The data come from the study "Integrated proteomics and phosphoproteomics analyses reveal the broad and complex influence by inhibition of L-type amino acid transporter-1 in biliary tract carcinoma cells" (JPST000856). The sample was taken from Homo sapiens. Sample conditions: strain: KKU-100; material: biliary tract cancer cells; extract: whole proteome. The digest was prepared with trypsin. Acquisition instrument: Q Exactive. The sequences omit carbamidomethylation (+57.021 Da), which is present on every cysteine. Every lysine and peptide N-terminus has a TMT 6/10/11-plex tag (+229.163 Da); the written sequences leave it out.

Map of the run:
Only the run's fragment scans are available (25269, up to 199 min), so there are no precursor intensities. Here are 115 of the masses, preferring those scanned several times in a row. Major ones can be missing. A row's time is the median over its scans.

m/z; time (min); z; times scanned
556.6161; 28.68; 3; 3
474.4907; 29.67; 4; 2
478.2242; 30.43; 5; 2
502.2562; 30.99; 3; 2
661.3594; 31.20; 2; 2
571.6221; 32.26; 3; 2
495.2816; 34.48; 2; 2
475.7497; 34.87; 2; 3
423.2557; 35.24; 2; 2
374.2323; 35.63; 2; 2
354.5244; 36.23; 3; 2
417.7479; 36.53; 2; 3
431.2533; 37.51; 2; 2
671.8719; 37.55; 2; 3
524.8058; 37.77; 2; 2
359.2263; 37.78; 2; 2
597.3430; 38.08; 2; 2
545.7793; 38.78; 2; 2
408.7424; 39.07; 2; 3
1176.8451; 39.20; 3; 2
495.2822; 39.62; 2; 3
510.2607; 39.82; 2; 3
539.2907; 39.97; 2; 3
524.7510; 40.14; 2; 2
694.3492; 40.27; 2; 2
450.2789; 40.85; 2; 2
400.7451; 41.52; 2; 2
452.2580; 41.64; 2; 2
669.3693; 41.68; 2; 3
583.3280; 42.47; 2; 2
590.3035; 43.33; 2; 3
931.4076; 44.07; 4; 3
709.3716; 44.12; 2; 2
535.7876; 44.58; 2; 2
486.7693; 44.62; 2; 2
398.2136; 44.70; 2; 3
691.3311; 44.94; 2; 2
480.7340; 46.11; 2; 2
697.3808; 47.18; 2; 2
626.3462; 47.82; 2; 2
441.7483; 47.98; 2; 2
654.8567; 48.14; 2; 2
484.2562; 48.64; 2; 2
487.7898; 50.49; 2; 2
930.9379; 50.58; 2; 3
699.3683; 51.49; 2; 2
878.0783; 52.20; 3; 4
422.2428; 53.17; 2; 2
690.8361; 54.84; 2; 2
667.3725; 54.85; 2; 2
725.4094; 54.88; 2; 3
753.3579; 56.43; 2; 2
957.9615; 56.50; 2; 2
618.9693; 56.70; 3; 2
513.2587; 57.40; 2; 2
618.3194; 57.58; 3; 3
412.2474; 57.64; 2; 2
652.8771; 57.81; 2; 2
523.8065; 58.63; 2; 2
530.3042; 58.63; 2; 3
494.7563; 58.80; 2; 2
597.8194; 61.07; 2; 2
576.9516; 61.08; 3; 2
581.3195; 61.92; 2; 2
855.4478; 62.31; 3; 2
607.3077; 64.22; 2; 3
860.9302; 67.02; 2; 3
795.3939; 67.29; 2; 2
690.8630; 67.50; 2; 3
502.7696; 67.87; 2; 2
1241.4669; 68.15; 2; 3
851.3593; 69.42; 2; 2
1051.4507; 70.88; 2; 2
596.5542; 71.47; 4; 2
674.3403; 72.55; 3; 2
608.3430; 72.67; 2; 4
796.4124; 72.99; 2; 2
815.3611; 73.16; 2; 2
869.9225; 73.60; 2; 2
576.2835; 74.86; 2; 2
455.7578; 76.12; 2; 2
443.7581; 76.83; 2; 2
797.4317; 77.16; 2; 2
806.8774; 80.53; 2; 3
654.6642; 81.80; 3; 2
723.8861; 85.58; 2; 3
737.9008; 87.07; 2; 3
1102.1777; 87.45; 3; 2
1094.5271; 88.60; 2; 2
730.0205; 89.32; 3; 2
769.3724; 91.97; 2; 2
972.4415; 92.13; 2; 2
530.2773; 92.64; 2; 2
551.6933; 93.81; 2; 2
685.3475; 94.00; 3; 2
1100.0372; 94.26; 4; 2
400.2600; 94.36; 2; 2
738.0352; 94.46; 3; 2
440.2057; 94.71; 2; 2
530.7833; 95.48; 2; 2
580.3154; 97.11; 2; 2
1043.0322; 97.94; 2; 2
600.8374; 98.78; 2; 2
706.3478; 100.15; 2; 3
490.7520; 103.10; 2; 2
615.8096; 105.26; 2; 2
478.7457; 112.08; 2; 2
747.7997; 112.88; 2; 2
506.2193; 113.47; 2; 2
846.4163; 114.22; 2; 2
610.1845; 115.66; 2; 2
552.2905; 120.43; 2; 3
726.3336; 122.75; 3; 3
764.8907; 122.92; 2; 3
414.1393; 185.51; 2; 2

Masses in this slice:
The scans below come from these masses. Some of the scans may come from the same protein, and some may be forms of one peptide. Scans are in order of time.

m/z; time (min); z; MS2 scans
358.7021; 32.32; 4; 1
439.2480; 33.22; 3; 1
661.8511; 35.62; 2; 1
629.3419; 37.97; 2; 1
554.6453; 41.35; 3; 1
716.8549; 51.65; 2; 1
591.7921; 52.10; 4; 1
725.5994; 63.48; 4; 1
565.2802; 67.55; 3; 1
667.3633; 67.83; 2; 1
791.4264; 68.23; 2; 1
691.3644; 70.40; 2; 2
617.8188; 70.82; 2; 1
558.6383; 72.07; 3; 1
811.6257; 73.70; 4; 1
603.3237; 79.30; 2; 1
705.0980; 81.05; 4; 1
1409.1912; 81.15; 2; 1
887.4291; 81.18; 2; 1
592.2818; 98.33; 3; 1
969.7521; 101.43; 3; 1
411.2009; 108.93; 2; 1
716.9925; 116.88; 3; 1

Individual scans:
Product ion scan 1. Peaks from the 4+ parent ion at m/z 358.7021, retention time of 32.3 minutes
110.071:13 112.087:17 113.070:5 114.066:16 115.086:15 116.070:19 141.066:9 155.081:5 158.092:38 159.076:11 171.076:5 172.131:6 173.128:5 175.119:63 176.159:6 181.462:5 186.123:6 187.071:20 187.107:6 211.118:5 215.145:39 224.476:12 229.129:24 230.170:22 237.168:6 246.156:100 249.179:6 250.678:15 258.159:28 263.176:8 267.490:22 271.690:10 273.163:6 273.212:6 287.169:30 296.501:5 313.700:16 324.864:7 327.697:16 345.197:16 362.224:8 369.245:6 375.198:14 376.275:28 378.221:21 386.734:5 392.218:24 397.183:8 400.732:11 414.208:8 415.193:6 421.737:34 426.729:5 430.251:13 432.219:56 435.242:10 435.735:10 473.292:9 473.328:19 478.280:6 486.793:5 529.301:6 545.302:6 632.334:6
Possible peptides:
* RREESLGEAR [firm, 99%]
From: Spectrin beta chain, non-erythrocytic 2 (SPTBN2, O15020)
Fragment matches: imm R-17 = 112.09, y1-17 = 158.09, int(GE-28) = 159.08, y1 = 175.12, b2^3 = 181.46, int(GE) = 187.07, b3^3 = 224.48, y2-17 = 229.13, whole tag = 230.17, y2 = 246.16, b2-17^2 = 263.18, b4^3 = 267.49, b2^2 = 271.69, b5^3 = 296.50, b3-17^2 = 327.70, y3 = 375.20, b4-17^2 = 392.22, b4^2 = 400.73, y4-18 = 414.21, y4-17 = 415.19, y4 = 432.22, b5-18^2 = 435.24, b5-17^2 = 435.74, b7^2 = 529.30, y5 = 545.30, y6 = 632.33

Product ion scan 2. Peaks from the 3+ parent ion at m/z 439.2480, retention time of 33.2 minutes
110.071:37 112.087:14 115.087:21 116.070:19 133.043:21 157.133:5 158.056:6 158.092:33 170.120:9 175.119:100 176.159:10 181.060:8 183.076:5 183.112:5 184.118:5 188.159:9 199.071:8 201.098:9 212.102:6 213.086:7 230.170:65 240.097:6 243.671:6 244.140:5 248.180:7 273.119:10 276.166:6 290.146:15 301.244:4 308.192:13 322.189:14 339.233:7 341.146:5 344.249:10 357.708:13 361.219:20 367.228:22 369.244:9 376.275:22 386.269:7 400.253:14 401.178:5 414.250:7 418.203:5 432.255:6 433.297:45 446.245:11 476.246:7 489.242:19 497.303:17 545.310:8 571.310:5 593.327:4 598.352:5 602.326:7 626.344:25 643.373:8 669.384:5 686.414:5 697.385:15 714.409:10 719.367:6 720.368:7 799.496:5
Possible peptides: not identified

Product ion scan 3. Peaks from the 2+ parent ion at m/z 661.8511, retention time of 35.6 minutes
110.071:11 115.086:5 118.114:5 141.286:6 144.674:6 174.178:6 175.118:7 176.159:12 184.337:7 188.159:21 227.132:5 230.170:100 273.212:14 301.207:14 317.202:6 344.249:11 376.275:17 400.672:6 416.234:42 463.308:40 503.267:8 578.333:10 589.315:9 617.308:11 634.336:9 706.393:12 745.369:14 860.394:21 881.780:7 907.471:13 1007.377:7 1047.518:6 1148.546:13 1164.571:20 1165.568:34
Possible peptides:
* ADSNQDSK [firm, 99%]
From: 1-phosphatidylinositol 4,5-bisphosphate phosphodiesterase delta-3 (PLCD3, Q8N3E9)
Fragment matches: whole tag = 230.17, a1 = 273.21, b1 = 301.21, y1 = 376.28, b2 = 416.23, y2 = 463.31, b3 = 503.27, y3 = 578.33, a4 = 589.32, b4 = 617.31, y4 = 706.39, b5 = 745.37, b6 = 860.39, y6 = 907.47

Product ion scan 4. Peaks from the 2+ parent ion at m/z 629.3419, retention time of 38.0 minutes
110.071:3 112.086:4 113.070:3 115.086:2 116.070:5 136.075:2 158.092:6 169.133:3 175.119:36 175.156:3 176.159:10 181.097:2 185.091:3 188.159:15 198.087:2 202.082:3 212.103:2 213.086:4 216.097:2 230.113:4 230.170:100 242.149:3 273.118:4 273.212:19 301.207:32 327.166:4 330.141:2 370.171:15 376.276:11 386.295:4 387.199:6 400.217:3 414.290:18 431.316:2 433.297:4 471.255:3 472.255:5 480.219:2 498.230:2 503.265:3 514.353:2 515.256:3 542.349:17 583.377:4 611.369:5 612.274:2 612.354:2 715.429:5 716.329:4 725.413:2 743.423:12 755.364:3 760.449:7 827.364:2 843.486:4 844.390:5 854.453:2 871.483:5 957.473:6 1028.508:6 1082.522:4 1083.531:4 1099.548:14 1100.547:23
Possible peptides:
* AIQSNQPDR [firm, 99%]
From: DnaJ homolog subfamily B member 12 (DNAJB12, Q9NXW2)
Fragment matches: imm R-17 = 112.09, y1-17 = 158.09, y1 = 175.12, int(PD-28) = 185.09, int(QS-18) = 198.09, int(SN) = 202.08, int(PD) = 213.09, int(QS) = 216.10, whole tag = 230.17, int(IQ) = 242.15, y2-17 = 273.12, a1 = 273.21, b1 = 301.21, int(QSN) = 330.14, y3-17 = 370.17, a2 = 386.30, y3 = 387.20, b2 = 414.29, y4-17 = 498.23, a3 = 514.35, y4 = 515.26, b3 = 542.35, b4-18 = 611.37, y5-17 = 612.27, b4-17 = 612.35, a5 = 715.43, y6 = 716.33, b5-18 = 725.41, b5 = 743.42, y7-17 = 827.36, a6 = 843.49, y7 = 844.39, b6-17 = 854.45, b6 = 871.48, y8 = 957.47

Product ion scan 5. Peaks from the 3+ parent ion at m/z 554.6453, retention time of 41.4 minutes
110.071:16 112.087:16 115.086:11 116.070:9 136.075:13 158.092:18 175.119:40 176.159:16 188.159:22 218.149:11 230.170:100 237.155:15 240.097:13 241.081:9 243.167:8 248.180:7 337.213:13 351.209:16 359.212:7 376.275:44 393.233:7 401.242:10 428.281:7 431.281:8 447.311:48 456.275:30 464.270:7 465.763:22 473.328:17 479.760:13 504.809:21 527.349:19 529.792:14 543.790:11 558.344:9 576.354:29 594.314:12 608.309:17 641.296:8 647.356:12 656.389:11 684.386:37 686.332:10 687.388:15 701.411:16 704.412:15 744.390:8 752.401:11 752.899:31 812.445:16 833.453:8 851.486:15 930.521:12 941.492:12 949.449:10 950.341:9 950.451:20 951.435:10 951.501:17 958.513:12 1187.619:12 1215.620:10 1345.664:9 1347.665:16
Possible peptides:
* SRVEQEQEAK [firm, 99%]
From: Ran-binding protein 3 (RANBP3, Q9H6Z4)
Fragment matches: imm R-17 = 112.09, whole tag = 230.17, b2^2 = 237.16, b4^2 = 351.21, y1 = 376.28, y2 = 447.31, b2-17 = 456.28, b6^2 = 479.76, b7^2 = 543.79, y3-18 = 558.34, y3 = 576.35, b8^2 = 608.31, b4-17 = 684.39, y4-17 = 687.39, b4 = 701.41, y4 = 704.41, b5-17 = 812.45, y5 = 833.45, a6 = 930.52, b6-17 = 941.49, b6 = 958.51, a8 = 1187.62, b8 = 1215.62

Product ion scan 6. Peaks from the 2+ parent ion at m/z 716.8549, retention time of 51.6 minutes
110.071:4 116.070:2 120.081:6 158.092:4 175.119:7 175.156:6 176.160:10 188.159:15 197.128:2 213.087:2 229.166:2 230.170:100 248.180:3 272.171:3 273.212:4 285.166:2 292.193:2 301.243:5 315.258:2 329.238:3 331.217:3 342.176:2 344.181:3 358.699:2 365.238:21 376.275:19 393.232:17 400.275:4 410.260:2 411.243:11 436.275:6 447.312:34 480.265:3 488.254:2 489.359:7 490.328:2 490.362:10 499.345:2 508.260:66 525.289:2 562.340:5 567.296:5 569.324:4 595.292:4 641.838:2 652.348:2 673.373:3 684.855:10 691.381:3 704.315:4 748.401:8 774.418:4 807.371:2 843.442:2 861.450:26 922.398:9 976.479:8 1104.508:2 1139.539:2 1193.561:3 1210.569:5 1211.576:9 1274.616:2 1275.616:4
Possible peptides:
* YN(deam)SM(ox)EDAK [firm, 99%]
From: Thioredoxin domain-containing protein 5 (TXNDC5, Q8NBS9)
Fragment matches: whole tag = 230.17, a1 = 365.24, y1 = 376.28, b1 = 393.23, y2 = 447.31, a2 = 480.27, b2 = 508.26, y3 = 562.34, a3 = 567.30, b3 = 595.29, y4-18 = 673.37, prec-64^2 = 684.86, y4 = 691.38, y5-64 = 774.42, b5-64 = 807.37, y6-64 = 861.45, b6-64 = 922.40, y7-64 = 976.48

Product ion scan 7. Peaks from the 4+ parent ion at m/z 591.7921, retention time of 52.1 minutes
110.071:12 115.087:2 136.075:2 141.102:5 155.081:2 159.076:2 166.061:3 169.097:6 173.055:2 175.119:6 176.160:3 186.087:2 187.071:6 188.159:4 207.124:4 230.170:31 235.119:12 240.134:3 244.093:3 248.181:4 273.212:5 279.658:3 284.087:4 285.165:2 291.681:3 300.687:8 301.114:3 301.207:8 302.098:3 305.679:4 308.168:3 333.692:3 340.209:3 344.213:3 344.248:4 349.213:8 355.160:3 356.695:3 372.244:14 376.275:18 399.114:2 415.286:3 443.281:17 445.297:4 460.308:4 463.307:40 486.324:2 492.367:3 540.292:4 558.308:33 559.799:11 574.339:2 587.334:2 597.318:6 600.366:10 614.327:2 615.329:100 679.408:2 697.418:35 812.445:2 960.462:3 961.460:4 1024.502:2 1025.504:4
Possible peptides:
* AAADGPPAADGEDGQDPHSK [firm, 99%]
From: Thioredoxin domain-containing protein 5 (TXNDC5, Q8NBS9)
Fragment matches: imm H = 110.07, int(PA-28) = 141.10, int(GP) = 155.08, int(AD-28) = 159.08, int(PA) = 169.10, int(DG) = 173.06, int(GQ) = 186.09, int(AD) = 187.07, int(PH-28) = 207.12, whole tag = 230.17, int(PH) = 235.12, int(PAA) = 240.13, int(QD) = 244.09, a1 = 273.21, int(DGE-18) = 284.09, y3-18^2 = 291.68, y3^2 = 300.69, int(DGQ) = 301.11, b1 = 301.21, int(DGE) = 302.10, y4-18^2 = 340.21, a2 = 344.25, y4^2 = 349.21, int(PAAD) = 355.16, b2 = 372.24, y1 = 376.28, a3 = 415.29, b3 = 443.28, y2-18 = 445.30, y2 = 463.31, b4-18 = 540.29, b4 = 558.31, a5 = 587.33, b5-18 = 597.32, y3 = 600.37, b5 = 615.33, y4-18 = 679.41, y4 = 697.42, y5 = 812.45

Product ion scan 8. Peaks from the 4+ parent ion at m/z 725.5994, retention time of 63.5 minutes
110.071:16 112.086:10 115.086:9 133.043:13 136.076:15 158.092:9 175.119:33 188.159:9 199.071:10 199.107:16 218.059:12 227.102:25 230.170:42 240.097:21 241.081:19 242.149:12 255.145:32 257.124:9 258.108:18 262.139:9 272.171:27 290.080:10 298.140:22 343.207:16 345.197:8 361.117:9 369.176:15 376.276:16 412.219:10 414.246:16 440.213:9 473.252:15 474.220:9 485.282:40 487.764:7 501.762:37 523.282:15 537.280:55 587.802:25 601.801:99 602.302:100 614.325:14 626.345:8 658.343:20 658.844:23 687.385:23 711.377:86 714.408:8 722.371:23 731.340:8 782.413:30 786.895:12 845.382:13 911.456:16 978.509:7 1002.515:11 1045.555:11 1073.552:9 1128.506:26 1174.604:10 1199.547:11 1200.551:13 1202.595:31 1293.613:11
Possible peptides:
* RGEAASGSGAELQEQAGCEAPEAAAPR [firm, 99%]
From: Protein FAM8A1 (FAM8A1, Q9UBU6)
Fragment matches: imm R-17 = 112.09, imm C(cam) = 133.04, y1-17 = 158.09, y1 = 175.12, int(PE-28) = 199.11, int(GC) = 218.06, int(PE) = 227.10, whole tag = 230.17, int(QE-18) = 240.10, int(LQ) = 242.15, y2-17 = 255.15, int(QAG) = 257.12, int(QE) = 258.11, y2 = 272.17, int(CE) = 290.08, int(EAP) = 298.14, y3 = 343.21, int(CEA) = 361.12, int(APEA) = 369.18, y4 = 414.25, int(PEAAA) = 440.21, b8^2 = 473.25, y5 = 485.28, b9^2 = 501.76, b10^2 = 537.28, b11^2 = 601.80, b11^2+i = 602.30, y6 = 614.33, b4-17 = 626.35, b12^2 = 658.34, b12^2+i = 658.84, y7 = 711.38, b5 = 714.41, b13^2 = 722.37, y8 = 782.41, b14^2 = 786.90, y9 = 911.46, b9 = 1002.52, a10 = 1045.56, b10 = 1073.55, y11 = 1128.51, a11 = 1174.60, y12 = 1199.55, y12+i = 1200.55, b11 = 1202.60

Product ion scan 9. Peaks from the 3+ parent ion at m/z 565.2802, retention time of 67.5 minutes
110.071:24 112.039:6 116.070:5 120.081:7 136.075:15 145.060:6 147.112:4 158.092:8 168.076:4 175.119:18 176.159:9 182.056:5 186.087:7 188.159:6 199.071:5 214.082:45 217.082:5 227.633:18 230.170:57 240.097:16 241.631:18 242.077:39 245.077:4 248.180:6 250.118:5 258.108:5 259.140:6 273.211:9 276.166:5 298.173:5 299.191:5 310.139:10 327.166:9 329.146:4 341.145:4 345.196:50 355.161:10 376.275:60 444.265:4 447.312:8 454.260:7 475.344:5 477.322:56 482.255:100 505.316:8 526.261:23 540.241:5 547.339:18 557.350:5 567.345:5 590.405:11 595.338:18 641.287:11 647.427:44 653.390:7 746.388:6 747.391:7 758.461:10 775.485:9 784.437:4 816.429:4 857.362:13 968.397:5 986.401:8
Possible peptides:
* N(deam)HLLESEDSYTR [firm, 99%]
From: Thyroid receptor-interacting protein 11 (TRIP11, Q15643)
Fragment matches: imm H = 110.07, imm Y = 136.08, y1-17 = 158.09, y1 = 175.12, whole tag = 230.17, b2^2 = 241.63, y2-17 = 259.14, y2 = 276.17, b3^2 = 298.17, b1 = 345.20, a2 = 454.26, b2 = 482.26, y4 = 526.26, a3 = 567.35, b3 = 595.34, y5 = 641.29, y7 = 857.36, y8-18 = 968.40, y8 = 986.40

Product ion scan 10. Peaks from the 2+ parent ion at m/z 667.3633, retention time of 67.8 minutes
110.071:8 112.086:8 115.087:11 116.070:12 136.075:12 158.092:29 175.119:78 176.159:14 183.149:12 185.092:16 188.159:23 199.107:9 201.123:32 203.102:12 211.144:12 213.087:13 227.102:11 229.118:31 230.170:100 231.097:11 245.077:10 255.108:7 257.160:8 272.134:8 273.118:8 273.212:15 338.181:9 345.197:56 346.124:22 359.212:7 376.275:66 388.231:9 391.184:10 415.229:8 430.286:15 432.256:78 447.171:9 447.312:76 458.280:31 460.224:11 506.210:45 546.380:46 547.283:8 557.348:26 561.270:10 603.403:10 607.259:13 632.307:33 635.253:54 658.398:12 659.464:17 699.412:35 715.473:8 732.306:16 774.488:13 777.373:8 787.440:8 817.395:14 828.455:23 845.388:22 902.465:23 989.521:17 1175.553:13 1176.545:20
Possible peptides:
* DLVTEDTGVR [firm, 99%]
From: Nucleolar GTP-binding protein 2 (GNL2, Q13823)
Fragment matches: imm R-17 = 112.09, y1-17 = 158.09, y1 = 175.12, whole tag = 230.17, y2-17 = 257.16, b1 = 345.20, int(TED) = 346.12, y4-17 = 415.23, a2 = 430.29, y4 = 432.26, int(TEDT) = 447.17, b2 = 458.28, y5 = 547.28, b3 = 557.35, b4 = 658.40, y7 = 777.37, b5 = 787.44, b6 = 902.47, y9 = 989.52

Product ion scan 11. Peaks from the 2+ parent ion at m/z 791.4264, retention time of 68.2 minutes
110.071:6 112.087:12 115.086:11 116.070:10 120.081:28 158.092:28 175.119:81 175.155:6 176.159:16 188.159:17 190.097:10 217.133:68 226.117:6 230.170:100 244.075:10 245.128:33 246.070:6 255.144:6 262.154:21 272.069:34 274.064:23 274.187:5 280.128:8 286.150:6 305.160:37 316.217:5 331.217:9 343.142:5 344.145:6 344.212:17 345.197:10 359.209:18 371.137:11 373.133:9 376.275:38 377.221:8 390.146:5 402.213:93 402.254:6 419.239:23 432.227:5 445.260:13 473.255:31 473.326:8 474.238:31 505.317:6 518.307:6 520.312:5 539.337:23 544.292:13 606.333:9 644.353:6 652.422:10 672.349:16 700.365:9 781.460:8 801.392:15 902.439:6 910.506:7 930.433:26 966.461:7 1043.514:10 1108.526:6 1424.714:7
Possible peptides:
* NEAQEEIYK [firm, 99%]
From: Nucleolar GTP-binding protein 2 (GNL2, Q13823)
Fragment matches: whole tag = 230.17, a1 = 316.22, b1 = 344.21, y1 = 376.28, a2 = 445.26, b2 = 473.26, y2 = 539.34, b3 = 544.29, a4 = 644.35, y3 = 652.42, b4 = 672.35, y4 = 781.46, b5 = 801.39, a6 = 902.44, y5 = 910.51, b6 = 930.43, b7 = 1043.51

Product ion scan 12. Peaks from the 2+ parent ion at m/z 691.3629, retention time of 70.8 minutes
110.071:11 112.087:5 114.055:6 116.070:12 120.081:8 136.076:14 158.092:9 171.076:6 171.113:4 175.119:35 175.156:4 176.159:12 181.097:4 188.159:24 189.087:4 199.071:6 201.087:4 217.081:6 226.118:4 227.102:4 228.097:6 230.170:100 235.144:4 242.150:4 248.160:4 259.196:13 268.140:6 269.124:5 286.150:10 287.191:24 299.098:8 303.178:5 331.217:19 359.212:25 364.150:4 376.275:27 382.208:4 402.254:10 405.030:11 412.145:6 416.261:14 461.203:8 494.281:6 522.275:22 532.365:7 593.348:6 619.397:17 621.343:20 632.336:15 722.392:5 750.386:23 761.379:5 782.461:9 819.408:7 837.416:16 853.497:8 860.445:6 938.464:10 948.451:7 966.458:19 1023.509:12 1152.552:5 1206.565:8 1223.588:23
Possible peptides:
* EYVESQ(deam)LQR [firm, 99%]
From: Thioredoxin domain-containing protein 5 (TXNDC5, Q8NBS9)
Fragment matches: imm R-17 = 112.09, imm Y = 136.08, y1-17 = 158.09, y1 = 175.12, whole tag = 230.17, y2-17 = 286.15, y2 = 303.18, a1 = 331.22, b1 = 359.21, y3 = 416.26, a2 = 494.28, b2 = 522.28, a3 = 593.35, b3 = 621.34, y5 = 632.34, a4 = 722.39, b4 = 750.39, y6 = 761.38, b5-18 = 819.41, b5 = 837.42, y7 = 860.45, a6 = 938.46, b6-18 = 948.45, b6 = 966.46, y8 = 1023.51

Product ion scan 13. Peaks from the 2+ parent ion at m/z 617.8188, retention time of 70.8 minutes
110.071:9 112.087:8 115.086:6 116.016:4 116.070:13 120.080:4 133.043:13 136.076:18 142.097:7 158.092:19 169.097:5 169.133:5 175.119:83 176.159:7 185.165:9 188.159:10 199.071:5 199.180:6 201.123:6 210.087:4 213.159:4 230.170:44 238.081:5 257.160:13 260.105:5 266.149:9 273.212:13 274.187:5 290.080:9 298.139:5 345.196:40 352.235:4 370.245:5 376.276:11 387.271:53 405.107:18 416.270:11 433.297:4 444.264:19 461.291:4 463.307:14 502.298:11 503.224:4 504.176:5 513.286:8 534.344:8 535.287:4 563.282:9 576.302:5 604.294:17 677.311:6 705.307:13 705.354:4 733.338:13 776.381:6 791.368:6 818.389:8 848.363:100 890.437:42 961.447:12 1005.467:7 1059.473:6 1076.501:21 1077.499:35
Possible peptides:
* DVCEDLVR [firm, 99%]
From: DNA-directed RNA polymerase III subunit RPC2 (POLR3B, Q9NW08)
Fragment matches: imm R-17 = 112.09, imm C(cam) = 133.04, y1-17 = 158.09, y1 = 175.12, int(LV-28) = 185.17, int(LV) = 213.16, whole tag = 230.17, y2-17 = 257.16, int(VC) = 260.11, y2 = 274.19, int(CE) = 290.08, b1 = 345.20, y3-17 = 370.25, y3 = 387.27, int(CED) = 405.11, a2 = 416.27, b2 = 444.26, y4 = 502.30, int(VCED) = 504.18, a3 = 576.30, b3 = 604.29, b4 = 733.34, y6 = 791.37, b5 = 848.36, y7 = 890.44, b6 = 961.45

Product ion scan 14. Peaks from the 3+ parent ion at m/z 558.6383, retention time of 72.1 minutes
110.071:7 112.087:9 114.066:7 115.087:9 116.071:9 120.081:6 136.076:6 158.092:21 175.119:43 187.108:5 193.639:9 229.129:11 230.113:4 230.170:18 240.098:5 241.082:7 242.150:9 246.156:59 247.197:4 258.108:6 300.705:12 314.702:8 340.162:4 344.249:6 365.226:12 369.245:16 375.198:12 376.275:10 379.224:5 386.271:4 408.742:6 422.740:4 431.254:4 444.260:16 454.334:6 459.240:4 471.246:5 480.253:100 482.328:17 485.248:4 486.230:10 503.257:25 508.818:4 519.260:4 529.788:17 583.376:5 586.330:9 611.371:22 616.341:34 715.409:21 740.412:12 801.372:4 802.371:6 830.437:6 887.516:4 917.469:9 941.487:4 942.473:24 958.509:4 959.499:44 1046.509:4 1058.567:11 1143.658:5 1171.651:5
Possible peptides:
* RLEESDVLQEAR [firm, 99%]
From: Mitochondrial import inner membrane translocase subunit TIM44 (TIMM44, O43615)
Fragment matches: imm R-17 = 112.09, y1-17 = 158.09, y1 = 175.12, b1^2 = 193.64, y2-17 = 229.13, int(QE-28) = 230.11, whole tag = 230.17, int(QE-18) = 240.10, int(LQ) = 242.15, y2 = 246.16, int(QE) = 258.11, b3^2 = 314.70, y3 = 375.20, b4^2 = 379.22, b1 = 386.27, b5^2 = 422.74, y8^2 = 459.24, b6-18^2 = 471.25, b6^2 = 480.25, b2-17 = 482.33, y4-18 = 485.25, y4-17 = 486.23, y4 = 503.26, b7^2 = 529.79, b8^2 = 586.33, b3-17 = 611.37, y5 = 616.34, y6 = 715.41, b4-17 = 740.41, y7 = 830.44, y8 = 917.47, b6-18 = 941.49, b6-17 = 942.47, b6 = 959.50, y9 = 1046.51, b7 = 1058.57, a8 = 1143.66, b8 = 1171.65

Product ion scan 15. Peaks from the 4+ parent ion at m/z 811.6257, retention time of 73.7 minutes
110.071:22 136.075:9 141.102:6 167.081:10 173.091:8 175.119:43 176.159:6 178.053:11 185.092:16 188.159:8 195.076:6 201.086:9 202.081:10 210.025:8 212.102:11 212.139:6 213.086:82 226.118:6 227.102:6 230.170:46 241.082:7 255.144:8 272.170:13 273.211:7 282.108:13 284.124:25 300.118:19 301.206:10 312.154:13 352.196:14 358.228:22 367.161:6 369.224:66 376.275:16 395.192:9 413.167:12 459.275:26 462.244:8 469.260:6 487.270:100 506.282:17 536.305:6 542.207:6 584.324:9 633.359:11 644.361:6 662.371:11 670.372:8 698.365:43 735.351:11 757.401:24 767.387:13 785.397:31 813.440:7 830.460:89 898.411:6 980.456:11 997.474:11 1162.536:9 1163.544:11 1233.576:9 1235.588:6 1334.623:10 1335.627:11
Possible peptides:
* AGEPNSPDAEEANSPDVTAGCDPAGVHPPR [firm, 99%]
From: RNA cytosine C(5)-methyltransferase NSUN2 (NSUN2, Q08J23)
Fragment matches: imm H = 110.07, int(SP-18) = 167.08, int(TA) = 173.09, y1 = 175.12, int(SP) = 185.09, int(AE) = 201.09, int(NS) = 202.08, int(PN) = 212.10, int(PD) = 213.09, int(PAG) = 226.12, int(EP) = 227.10, whole tag = 230.17, y2-17 = 255.14, y2 = 272.17, a1 = 273.21, int(SPD-18) = 282.11, int(GEP) = 284.12, int(SPD) = 300.12, b1 = 301.21, int(PDV) = 312.15, y3-17 = 352.20, b2 = 358.23, y3 = 369.22, int(PDAE) = 413.17, a3 = 459.28, int(PAGVH) = 462.24, b3-18 = 469.26, b3 = 487.27, y4 = 506.28, int(PDAEE) = 542.21, b4 = 584.32, y6 = 662.37, a5 = 670.37, b5 = 698.37, a6 = 757.40, b6-18 = 767.39, b6 = 785.40, y8-17 = 813.44, y8 = 830.46, b8-17 = 980.46, b8 = 997.47, y11 = 1162.54, y11+i = 1163.54, y12 = 1233.58, y13 = 1334.62, y13+i = 1335.63

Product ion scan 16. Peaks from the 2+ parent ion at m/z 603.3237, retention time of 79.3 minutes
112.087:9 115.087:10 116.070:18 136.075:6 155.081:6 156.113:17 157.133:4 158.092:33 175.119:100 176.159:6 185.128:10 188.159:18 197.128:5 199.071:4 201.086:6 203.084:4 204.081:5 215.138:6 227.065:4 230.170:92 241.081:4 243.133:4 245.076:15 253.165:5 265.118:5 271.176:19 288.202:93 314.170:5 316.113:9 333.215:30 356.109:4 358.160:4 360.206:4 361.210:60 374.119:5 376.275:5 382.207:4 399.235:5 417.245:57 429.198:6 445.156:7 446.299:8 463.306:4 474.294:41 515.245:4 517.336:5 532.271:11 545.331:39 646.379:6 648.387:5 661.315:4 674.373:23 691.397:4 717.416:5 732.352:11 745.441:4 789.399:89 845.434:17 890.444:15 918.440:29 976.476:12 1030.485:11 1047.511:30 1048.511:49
Possible peptides:
* MLAEDELR [firm, 99%]
From: ADP-ribosylation factor 1 (ARF1, P84077) (or a close relative)
Fragment matches: imm R-17 = 112.09, int(LA-28) = 157.13, y1-17 = 158.09, y1 = 175.12, int(LA) = 185.13, int(AE) = 201.09, int(EL-28) = 215.14, int(ED-18) = 227.07, whole tag = 230.17, int(EL) = 243.13, int(ED) = 245.08, y2-17 = 271.18, y2 = 288.20, int(LAE) = 314.17, int(AED) = 316.11, a1 = 333.22, int(EDE-18) = 356.11, int(DEL) = 358.16, b1 = 361.21, int(EDE) = 374.12, y3-18 = 399.24, y3 = 417.25, int(LAED) = 429.20, int(AEDE) = 445.16, a2 = 446.30, b2 = 474.29, y4-17 = 515.25, a3 = 517.34, y4 = 532.27, b3 = 545.33, a4 = 646.38, y5 = 661.32, b4 = 674.37, y6 = 732.35, b5 = 789.40, y7 = 845.43, a6 = 890.44, b6 = 918.44

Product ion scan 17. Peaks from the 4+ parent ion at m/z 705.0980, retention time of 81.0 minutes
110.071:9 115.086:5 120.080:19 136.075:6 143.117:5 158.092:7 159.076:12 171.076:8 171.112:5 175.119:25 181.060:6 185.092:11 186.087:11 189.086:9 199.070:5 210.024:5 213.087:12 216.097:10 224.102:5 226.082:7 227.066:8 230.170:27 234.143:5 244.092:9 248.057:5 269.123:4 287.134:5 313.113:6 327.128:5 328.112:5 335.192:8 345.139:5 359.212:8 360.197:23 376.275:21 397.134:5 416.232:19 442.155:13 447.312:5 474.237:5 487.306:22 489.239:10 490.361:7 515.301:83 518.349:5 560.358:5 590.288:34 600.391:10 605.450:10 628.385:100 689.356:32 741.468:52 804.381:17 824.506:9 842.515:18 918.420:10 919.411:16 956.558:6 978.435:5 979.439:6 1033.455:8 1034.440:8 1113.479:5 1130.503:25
Possible peptides:
* EGVILTNESAASTGQPDNDVTEGQR [firm, 99%]
From: RNA cytosine C(5)-methyltransferase NSUN2 (NSUN2, Q08J23)
Fragment matches: y1-17 = 158.09, int(SA) = 159.08, int(ST-18) = 171.08, y1 = 175.12, int(PD-28) = 185.09, int(GQ) = 186.09, int(ST) = 189.09, int(PD) = 213.09, int(TN) = 216.10, int(NE-18) = 226.08, whole tag = 230.17, int(NE) = 244.09, y5-17^2 = 287.13, int(PDN) = 327.13, int(TNE) = 345.14, b1 = 359.21, y3 = 360.20, b2 = 416.23, int(PDND) = 442.16, a3 = 487.31, y4 = 489.24, b3 = 515.30, y5 = 590.29, a4 = 600.39, b4 = 628.39, y6 = 689.36, b5 = 741.47, y7 = 804.38, b6-18 = 824.51, b6 = 842.52, y8 = 918.42, b7 = 956.56, y9 = 1033.46, y10-17 = 1113.48, y10 = 1130.50

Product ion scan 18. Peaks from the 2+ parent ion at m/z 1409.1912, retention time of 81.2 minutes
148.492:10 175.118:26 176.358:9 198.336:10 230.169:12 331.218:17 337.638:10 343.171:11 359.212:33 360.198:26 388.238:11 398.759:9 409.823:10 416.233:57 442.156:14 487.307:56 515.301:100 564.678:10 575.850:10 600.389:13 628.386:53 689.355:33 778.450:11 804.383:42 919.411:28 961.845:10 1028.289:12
The same neutral mass as scan 17, at another charge and at about the same time. Recurring here: that scan's b1, b2, b3, b4, y1, y3, y6 and y7.
Possible peptides:
* EGVILTNESAASTGQPDNDVTEGQR [good, 90%]
From: RNA cytosine C(5)-methyltransferase NSUN2 (NSUN2, Q08J23)
Fragment matches: y1 = 175.12, whole tag = 230.17, a1 = 331.22, y3-17 = 343.17, b1 = 359.21, y3 = 360.20, a2 = 388.24, b2 = 416.23, int(PDND) = 442.16, a3 = 487.31, b3 = 515.30, a4 = 600.39, b4 = 628.39, y6 = 689.36, y7 = 804.38

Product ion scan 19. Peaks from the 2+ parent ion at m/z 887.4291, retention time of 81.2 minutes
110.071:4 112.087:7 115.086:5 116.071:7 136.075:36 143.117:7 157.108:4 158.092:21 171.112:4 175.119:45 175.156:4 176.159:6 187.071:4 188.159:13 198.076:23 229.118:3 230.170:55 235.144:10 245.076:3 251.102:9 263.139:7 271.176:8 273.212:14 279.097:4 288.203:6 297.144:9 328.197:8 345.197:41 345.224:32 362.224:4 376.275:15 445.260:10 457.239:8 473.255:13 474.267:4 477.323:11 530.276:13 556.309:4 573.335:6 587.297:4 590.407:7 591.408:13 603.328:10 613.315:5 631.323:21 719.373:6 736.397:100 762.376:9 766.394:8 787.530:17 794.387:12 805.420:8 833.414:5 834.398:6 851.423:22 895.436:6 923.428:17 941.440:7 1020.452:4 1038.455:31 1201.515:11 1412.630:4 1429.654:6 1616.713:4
Possible peptides:
* DQGTYEDYVEGLR [firm, 99%]
From: Myosin light polypeptide 6 (MYL6, P60660)
Fragment matches: imm R-17 = 112.09, imm Y = 136.08, int(GL-28) = 143.12, y1-18 = 157.11, y1-17 = 158.09, int(GL) = 171.11, y1 = 175.12, int(EG) = 187.07, int(VE) = 229.12, whole tag = 230.17, int(YV-28) = 235.14, int(ED) = 245.08, int(DY-28) = 251.10, int(YV) = 263.14, y2-17 = 271.18, int(DY) = 279.10, y2 = 288.20, y3-17 = 328.20, b1 = 345.20, y3 = 345.22, a2 = 445.26, y4-17 = 457.24, b2 = 473.26, y4 = 474.27, b3 = 530.28, y5-17 = 556.31, y5 = 573.34, a4 = 603.33, b4-18 = 613.32, b4 = 631.32, y6-17 = 719.37, y6 = 736.40, a5 = 766.39, b5 = 794.39, y7-18 = 833.41, y7-17 = 834.40, y7 = 851.42, a6 = 895.44, b6 = 923.43, b7-18 = 1020.45, b7 = 1038.46, b8 = 1201.52

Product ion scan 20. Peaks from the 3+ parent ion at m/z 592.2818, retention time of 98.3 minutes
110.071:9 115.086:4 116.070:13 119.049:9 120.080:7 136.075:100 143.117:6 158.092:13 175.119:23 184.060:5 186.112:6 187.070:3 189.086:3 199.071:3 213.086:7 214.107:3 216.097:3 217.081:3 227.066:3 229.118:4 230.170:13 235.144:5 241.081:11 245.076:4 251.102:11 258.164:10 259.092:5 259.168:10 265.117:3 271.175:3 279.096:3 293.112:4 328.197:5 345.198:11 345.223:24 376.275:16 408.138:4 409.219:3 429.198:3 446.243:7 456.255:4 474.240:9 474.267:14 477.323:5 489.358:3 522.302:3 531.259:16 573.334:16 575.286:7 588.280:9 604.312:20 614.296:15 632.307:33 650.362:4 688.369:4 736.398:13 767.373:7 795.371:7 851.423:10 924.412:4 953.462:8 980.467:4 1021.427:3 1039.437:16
Relative to scan 19, the neutral mass is about 0.98 Da heavier. Shared peaks include scan 19's b1, y1, y3, y4, y5, y6 and y7. Moved by the same mass: that scan's b2 to 474.24, b3 to 531.26, b4 to 632.31, b5 to 795.37, b6 to 924.41.
Possible peptides:
* DQ(deam)GTYEDYVEGLR [firm, 99%]
From: Myosin light polypeptide 6 (MYL6, P60660)
Fragment matches: imm Y = 136.08, y1-17 = 158.09, y1 = 175.12, int(Q(deam)G) = 187.07, int(ED-28) = 217.08, int(ED-18) = 227.07, int(VE) = 229.12, whole tag = 230.17, int(ED) = 245.08, int(DY-28) = 251.10, int(TY) = 265.12, y2-17 = 271.18, int(DY) = 279.10, int(YE) = 293.11, y3-17 = 328.20, b1 = 345.20, y3 = 345.22, int(YED) = 408.14, a2 = 446.24, y4-18 = 456.26, b2 = 474.24, y4 = 474.27, b3 = 531.26, y5 = 573.33, a4 = 604.31, b4-18 = 614.30, b4 = 632.31, y6 = 736.40, a5 = 767.37, b5 = 795.37, y7 = 851.42, b6 = 924.41, y8 = 980.47, b7-18 = 1021.43, b7 = 1039.44

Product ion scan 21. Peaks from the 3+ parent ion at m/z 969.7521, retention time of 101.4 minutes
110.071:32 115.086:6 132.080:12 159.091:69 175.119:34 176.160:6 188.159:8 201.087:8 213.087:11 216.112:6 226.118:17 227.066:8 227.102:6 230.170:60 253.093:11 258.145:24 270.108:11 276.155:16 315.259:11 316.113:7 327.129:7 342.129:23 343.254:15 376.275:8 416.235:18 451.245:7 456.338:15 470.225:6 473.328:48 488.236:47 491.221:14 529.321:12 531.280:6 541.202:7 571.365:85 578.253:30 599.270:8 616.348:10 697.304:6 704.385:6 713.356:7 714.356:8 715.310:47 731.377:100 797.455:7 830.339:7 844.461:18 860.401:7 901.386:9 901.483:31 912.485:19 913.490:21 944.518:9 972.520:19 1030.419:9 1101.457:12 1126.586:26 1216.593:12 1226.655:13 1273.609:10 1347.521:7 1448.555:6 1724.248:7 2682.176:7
Possible peptides:
* GELSDLGAEDGWTMDAEADHSGGSDR [firm, 99%]
From: A-kinase anchor protein 1, mitochondrial (AKAP1, Q92667)
Fragment matches: imm H = 110.07, imm W = 159.09, y1 = 175.12, int(AE) = 201.09, whole tag = 230.17, int(DH) = 253.09, int(AED) = 316.11, b2 = 416.24, y5 = 491.22, b3 = 529.32, y6 = 578.25, b4 = 616.35, y7-18 = 697.30, y7 = 715.31, b5 = 731.38, y8 = 830.34, b6 = 844.46, b7 = 901.48, b8 = 972.52, y10 = 1030.42, y11 = 1101.46, b10 = 1216.59, b11 = 1273.61, y13 = 1347.52

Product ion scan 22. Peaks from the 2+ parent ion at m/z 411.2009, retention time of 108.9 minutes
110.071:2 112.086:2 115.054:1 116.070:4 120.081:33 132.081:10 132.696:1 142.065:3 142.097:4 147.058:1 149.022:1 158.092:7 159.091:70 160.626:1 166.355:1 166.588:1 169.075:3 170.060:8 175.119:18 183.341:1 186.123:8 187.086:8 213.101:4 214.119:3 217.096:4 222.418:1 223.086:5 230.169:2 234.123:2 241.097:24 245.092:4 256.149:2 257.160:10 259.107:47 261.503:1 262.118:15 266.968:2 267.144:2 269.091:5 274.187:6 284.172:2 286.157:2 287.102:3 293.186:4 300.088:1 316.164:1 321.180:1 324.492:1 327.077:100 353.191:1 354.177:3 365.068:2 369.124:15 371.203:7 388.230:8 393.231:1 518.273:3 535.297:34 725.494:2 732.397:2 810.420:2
Possible peptides: unknown

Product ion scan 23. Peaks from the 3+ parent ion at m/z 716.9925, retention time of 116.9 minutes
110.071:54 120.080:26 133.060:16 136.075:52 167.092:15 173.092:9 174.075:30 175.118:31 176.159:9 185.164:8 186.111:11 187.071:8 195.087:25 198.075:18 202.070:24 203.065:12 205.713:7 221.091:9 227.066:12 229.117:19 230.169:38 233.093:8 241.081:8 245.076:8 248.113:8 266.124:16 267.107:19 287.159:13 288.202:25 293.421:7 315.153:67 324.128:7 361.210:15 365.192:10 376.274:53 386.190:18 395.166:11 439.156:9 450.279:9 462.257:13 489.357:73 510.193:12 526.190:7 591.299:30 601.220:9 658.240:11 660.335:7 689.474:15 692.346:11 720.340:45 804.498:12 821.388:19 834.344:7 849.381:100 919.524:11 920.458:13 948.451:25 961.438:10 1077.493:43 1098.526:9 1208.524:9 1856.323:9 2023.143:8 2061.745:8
Possible peptides:
* MTEEEVEMLVAGHEDSN [firm, 99%]
From: Myosin light polypeptide 6 (MYL6, P60660)
Fragment matches: imm H = 110.07, y1 = 133.06, y2-17 = 203.07, whole tag = 230.17, int(AGH) = 266.12, int(GHE) = 324.13, b1 = 361.21, int(VAGH) = 365.19, int(AGHE) = 395.17, int(GHED) = 439.16, b2 = 462.26, b3 = 591.30, y5 = 601.22, y6 = 658.24, a4 = 692.35, b4 = 720.34, a5 = 821.39, b5 = 849.38, a6 = 920.46, b6 = 948.45, b7 = 1077.49, b8 = 1208.52

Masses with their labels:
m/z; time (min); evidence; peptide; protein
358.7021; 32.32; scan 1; RREESLGEAR; SPTBN2
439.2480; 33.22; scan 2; unknown; -
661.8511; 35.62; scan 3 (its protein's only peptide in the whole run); ADSNQDSK; PLCD3 (rests on one peptide)
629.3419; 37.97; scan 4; AIQSNQPDR; DNAJB12
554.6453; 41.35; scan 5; SRVEQEQEAK; RANBP3
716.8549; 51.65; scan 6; YN(deam)SM(ox)EDAK; TXNDC5
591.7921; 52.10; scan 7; AAADGPPAADGEDGQDPHSK; TXNDC5
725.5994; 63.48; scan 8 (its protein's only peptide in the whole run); RGEAASGSGAELQEQAGCEAPEAAAPR; FAM8A1 (rests on one peptide)
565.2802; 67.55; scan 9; N(deam)HLLESEDSYTR; TRIP11
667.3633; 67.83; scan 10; DLVTEDTGVR; GNL2
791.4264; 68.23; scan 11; NEAQEEIYK; GNL2
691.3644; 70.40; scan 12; EYVESQ(deam)LQR; TXNDC5
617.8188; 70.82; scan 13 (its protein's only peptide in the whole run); DVCEDLVR; POLR3B (rests on one peptide)
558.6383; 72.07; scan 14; RLEESDVLQEAR; TIMM44
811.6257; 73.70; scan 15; AGEPNSPDAEEANSPDVTAGCDPAGVHPPR; NSUN2
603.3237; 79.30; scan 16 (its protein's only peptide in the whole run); MLAEDELR; ARF1 (or a close relative) (rests on one peptide)
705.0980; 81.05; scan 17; EGVILTNESAASTGQPDNDVTEGQR; NSUN2
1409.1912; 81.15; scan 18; EGVILTNESAASTGQPDNDVTEGQR; NSUN2
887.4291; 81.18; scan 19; DQGTYEDYVEGLR; MYL6
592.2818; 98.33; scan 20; DQ(deam)GTYEDYVEGLR; MYL6
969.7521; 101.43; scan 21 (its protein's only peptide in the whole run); GELSDLGAEDGWTMDAEADHSGGSDR; AKAP1 (rests on one peptide)
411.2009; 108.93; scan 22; unknown; -
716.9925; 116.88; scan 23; MTEEEVEMLVAGHEDSN; MYL6

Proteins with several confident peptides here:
- Scans 6, 7 and 12: 3 peptides of Thioredoxin domain-containing protein 5 (TXNDC5, Q8NBS9). These scans cover residues 44-63, 106-113 and 288-296 of its 432 residues.
- Scans 10 and 11: 2 peptides of Nucleolar GTP-binding protein 2 (GNL2, Q13823). These scans cover residues 181-199 of its 731 residues.
- Scans 15, 17 and 18: 2 peptides of RNA cytosine C(5)-methyltransferase NSUN2 (NSUN2, Q08J23). These scans cover residues 713-767 of its 767 residues.
- Scans 19, 20 and 23: 2 peptides of Myosin light polypeptide 6 (MYL6, P60660). These scans cover residues 82-94 and 120-136 of its 151 residues.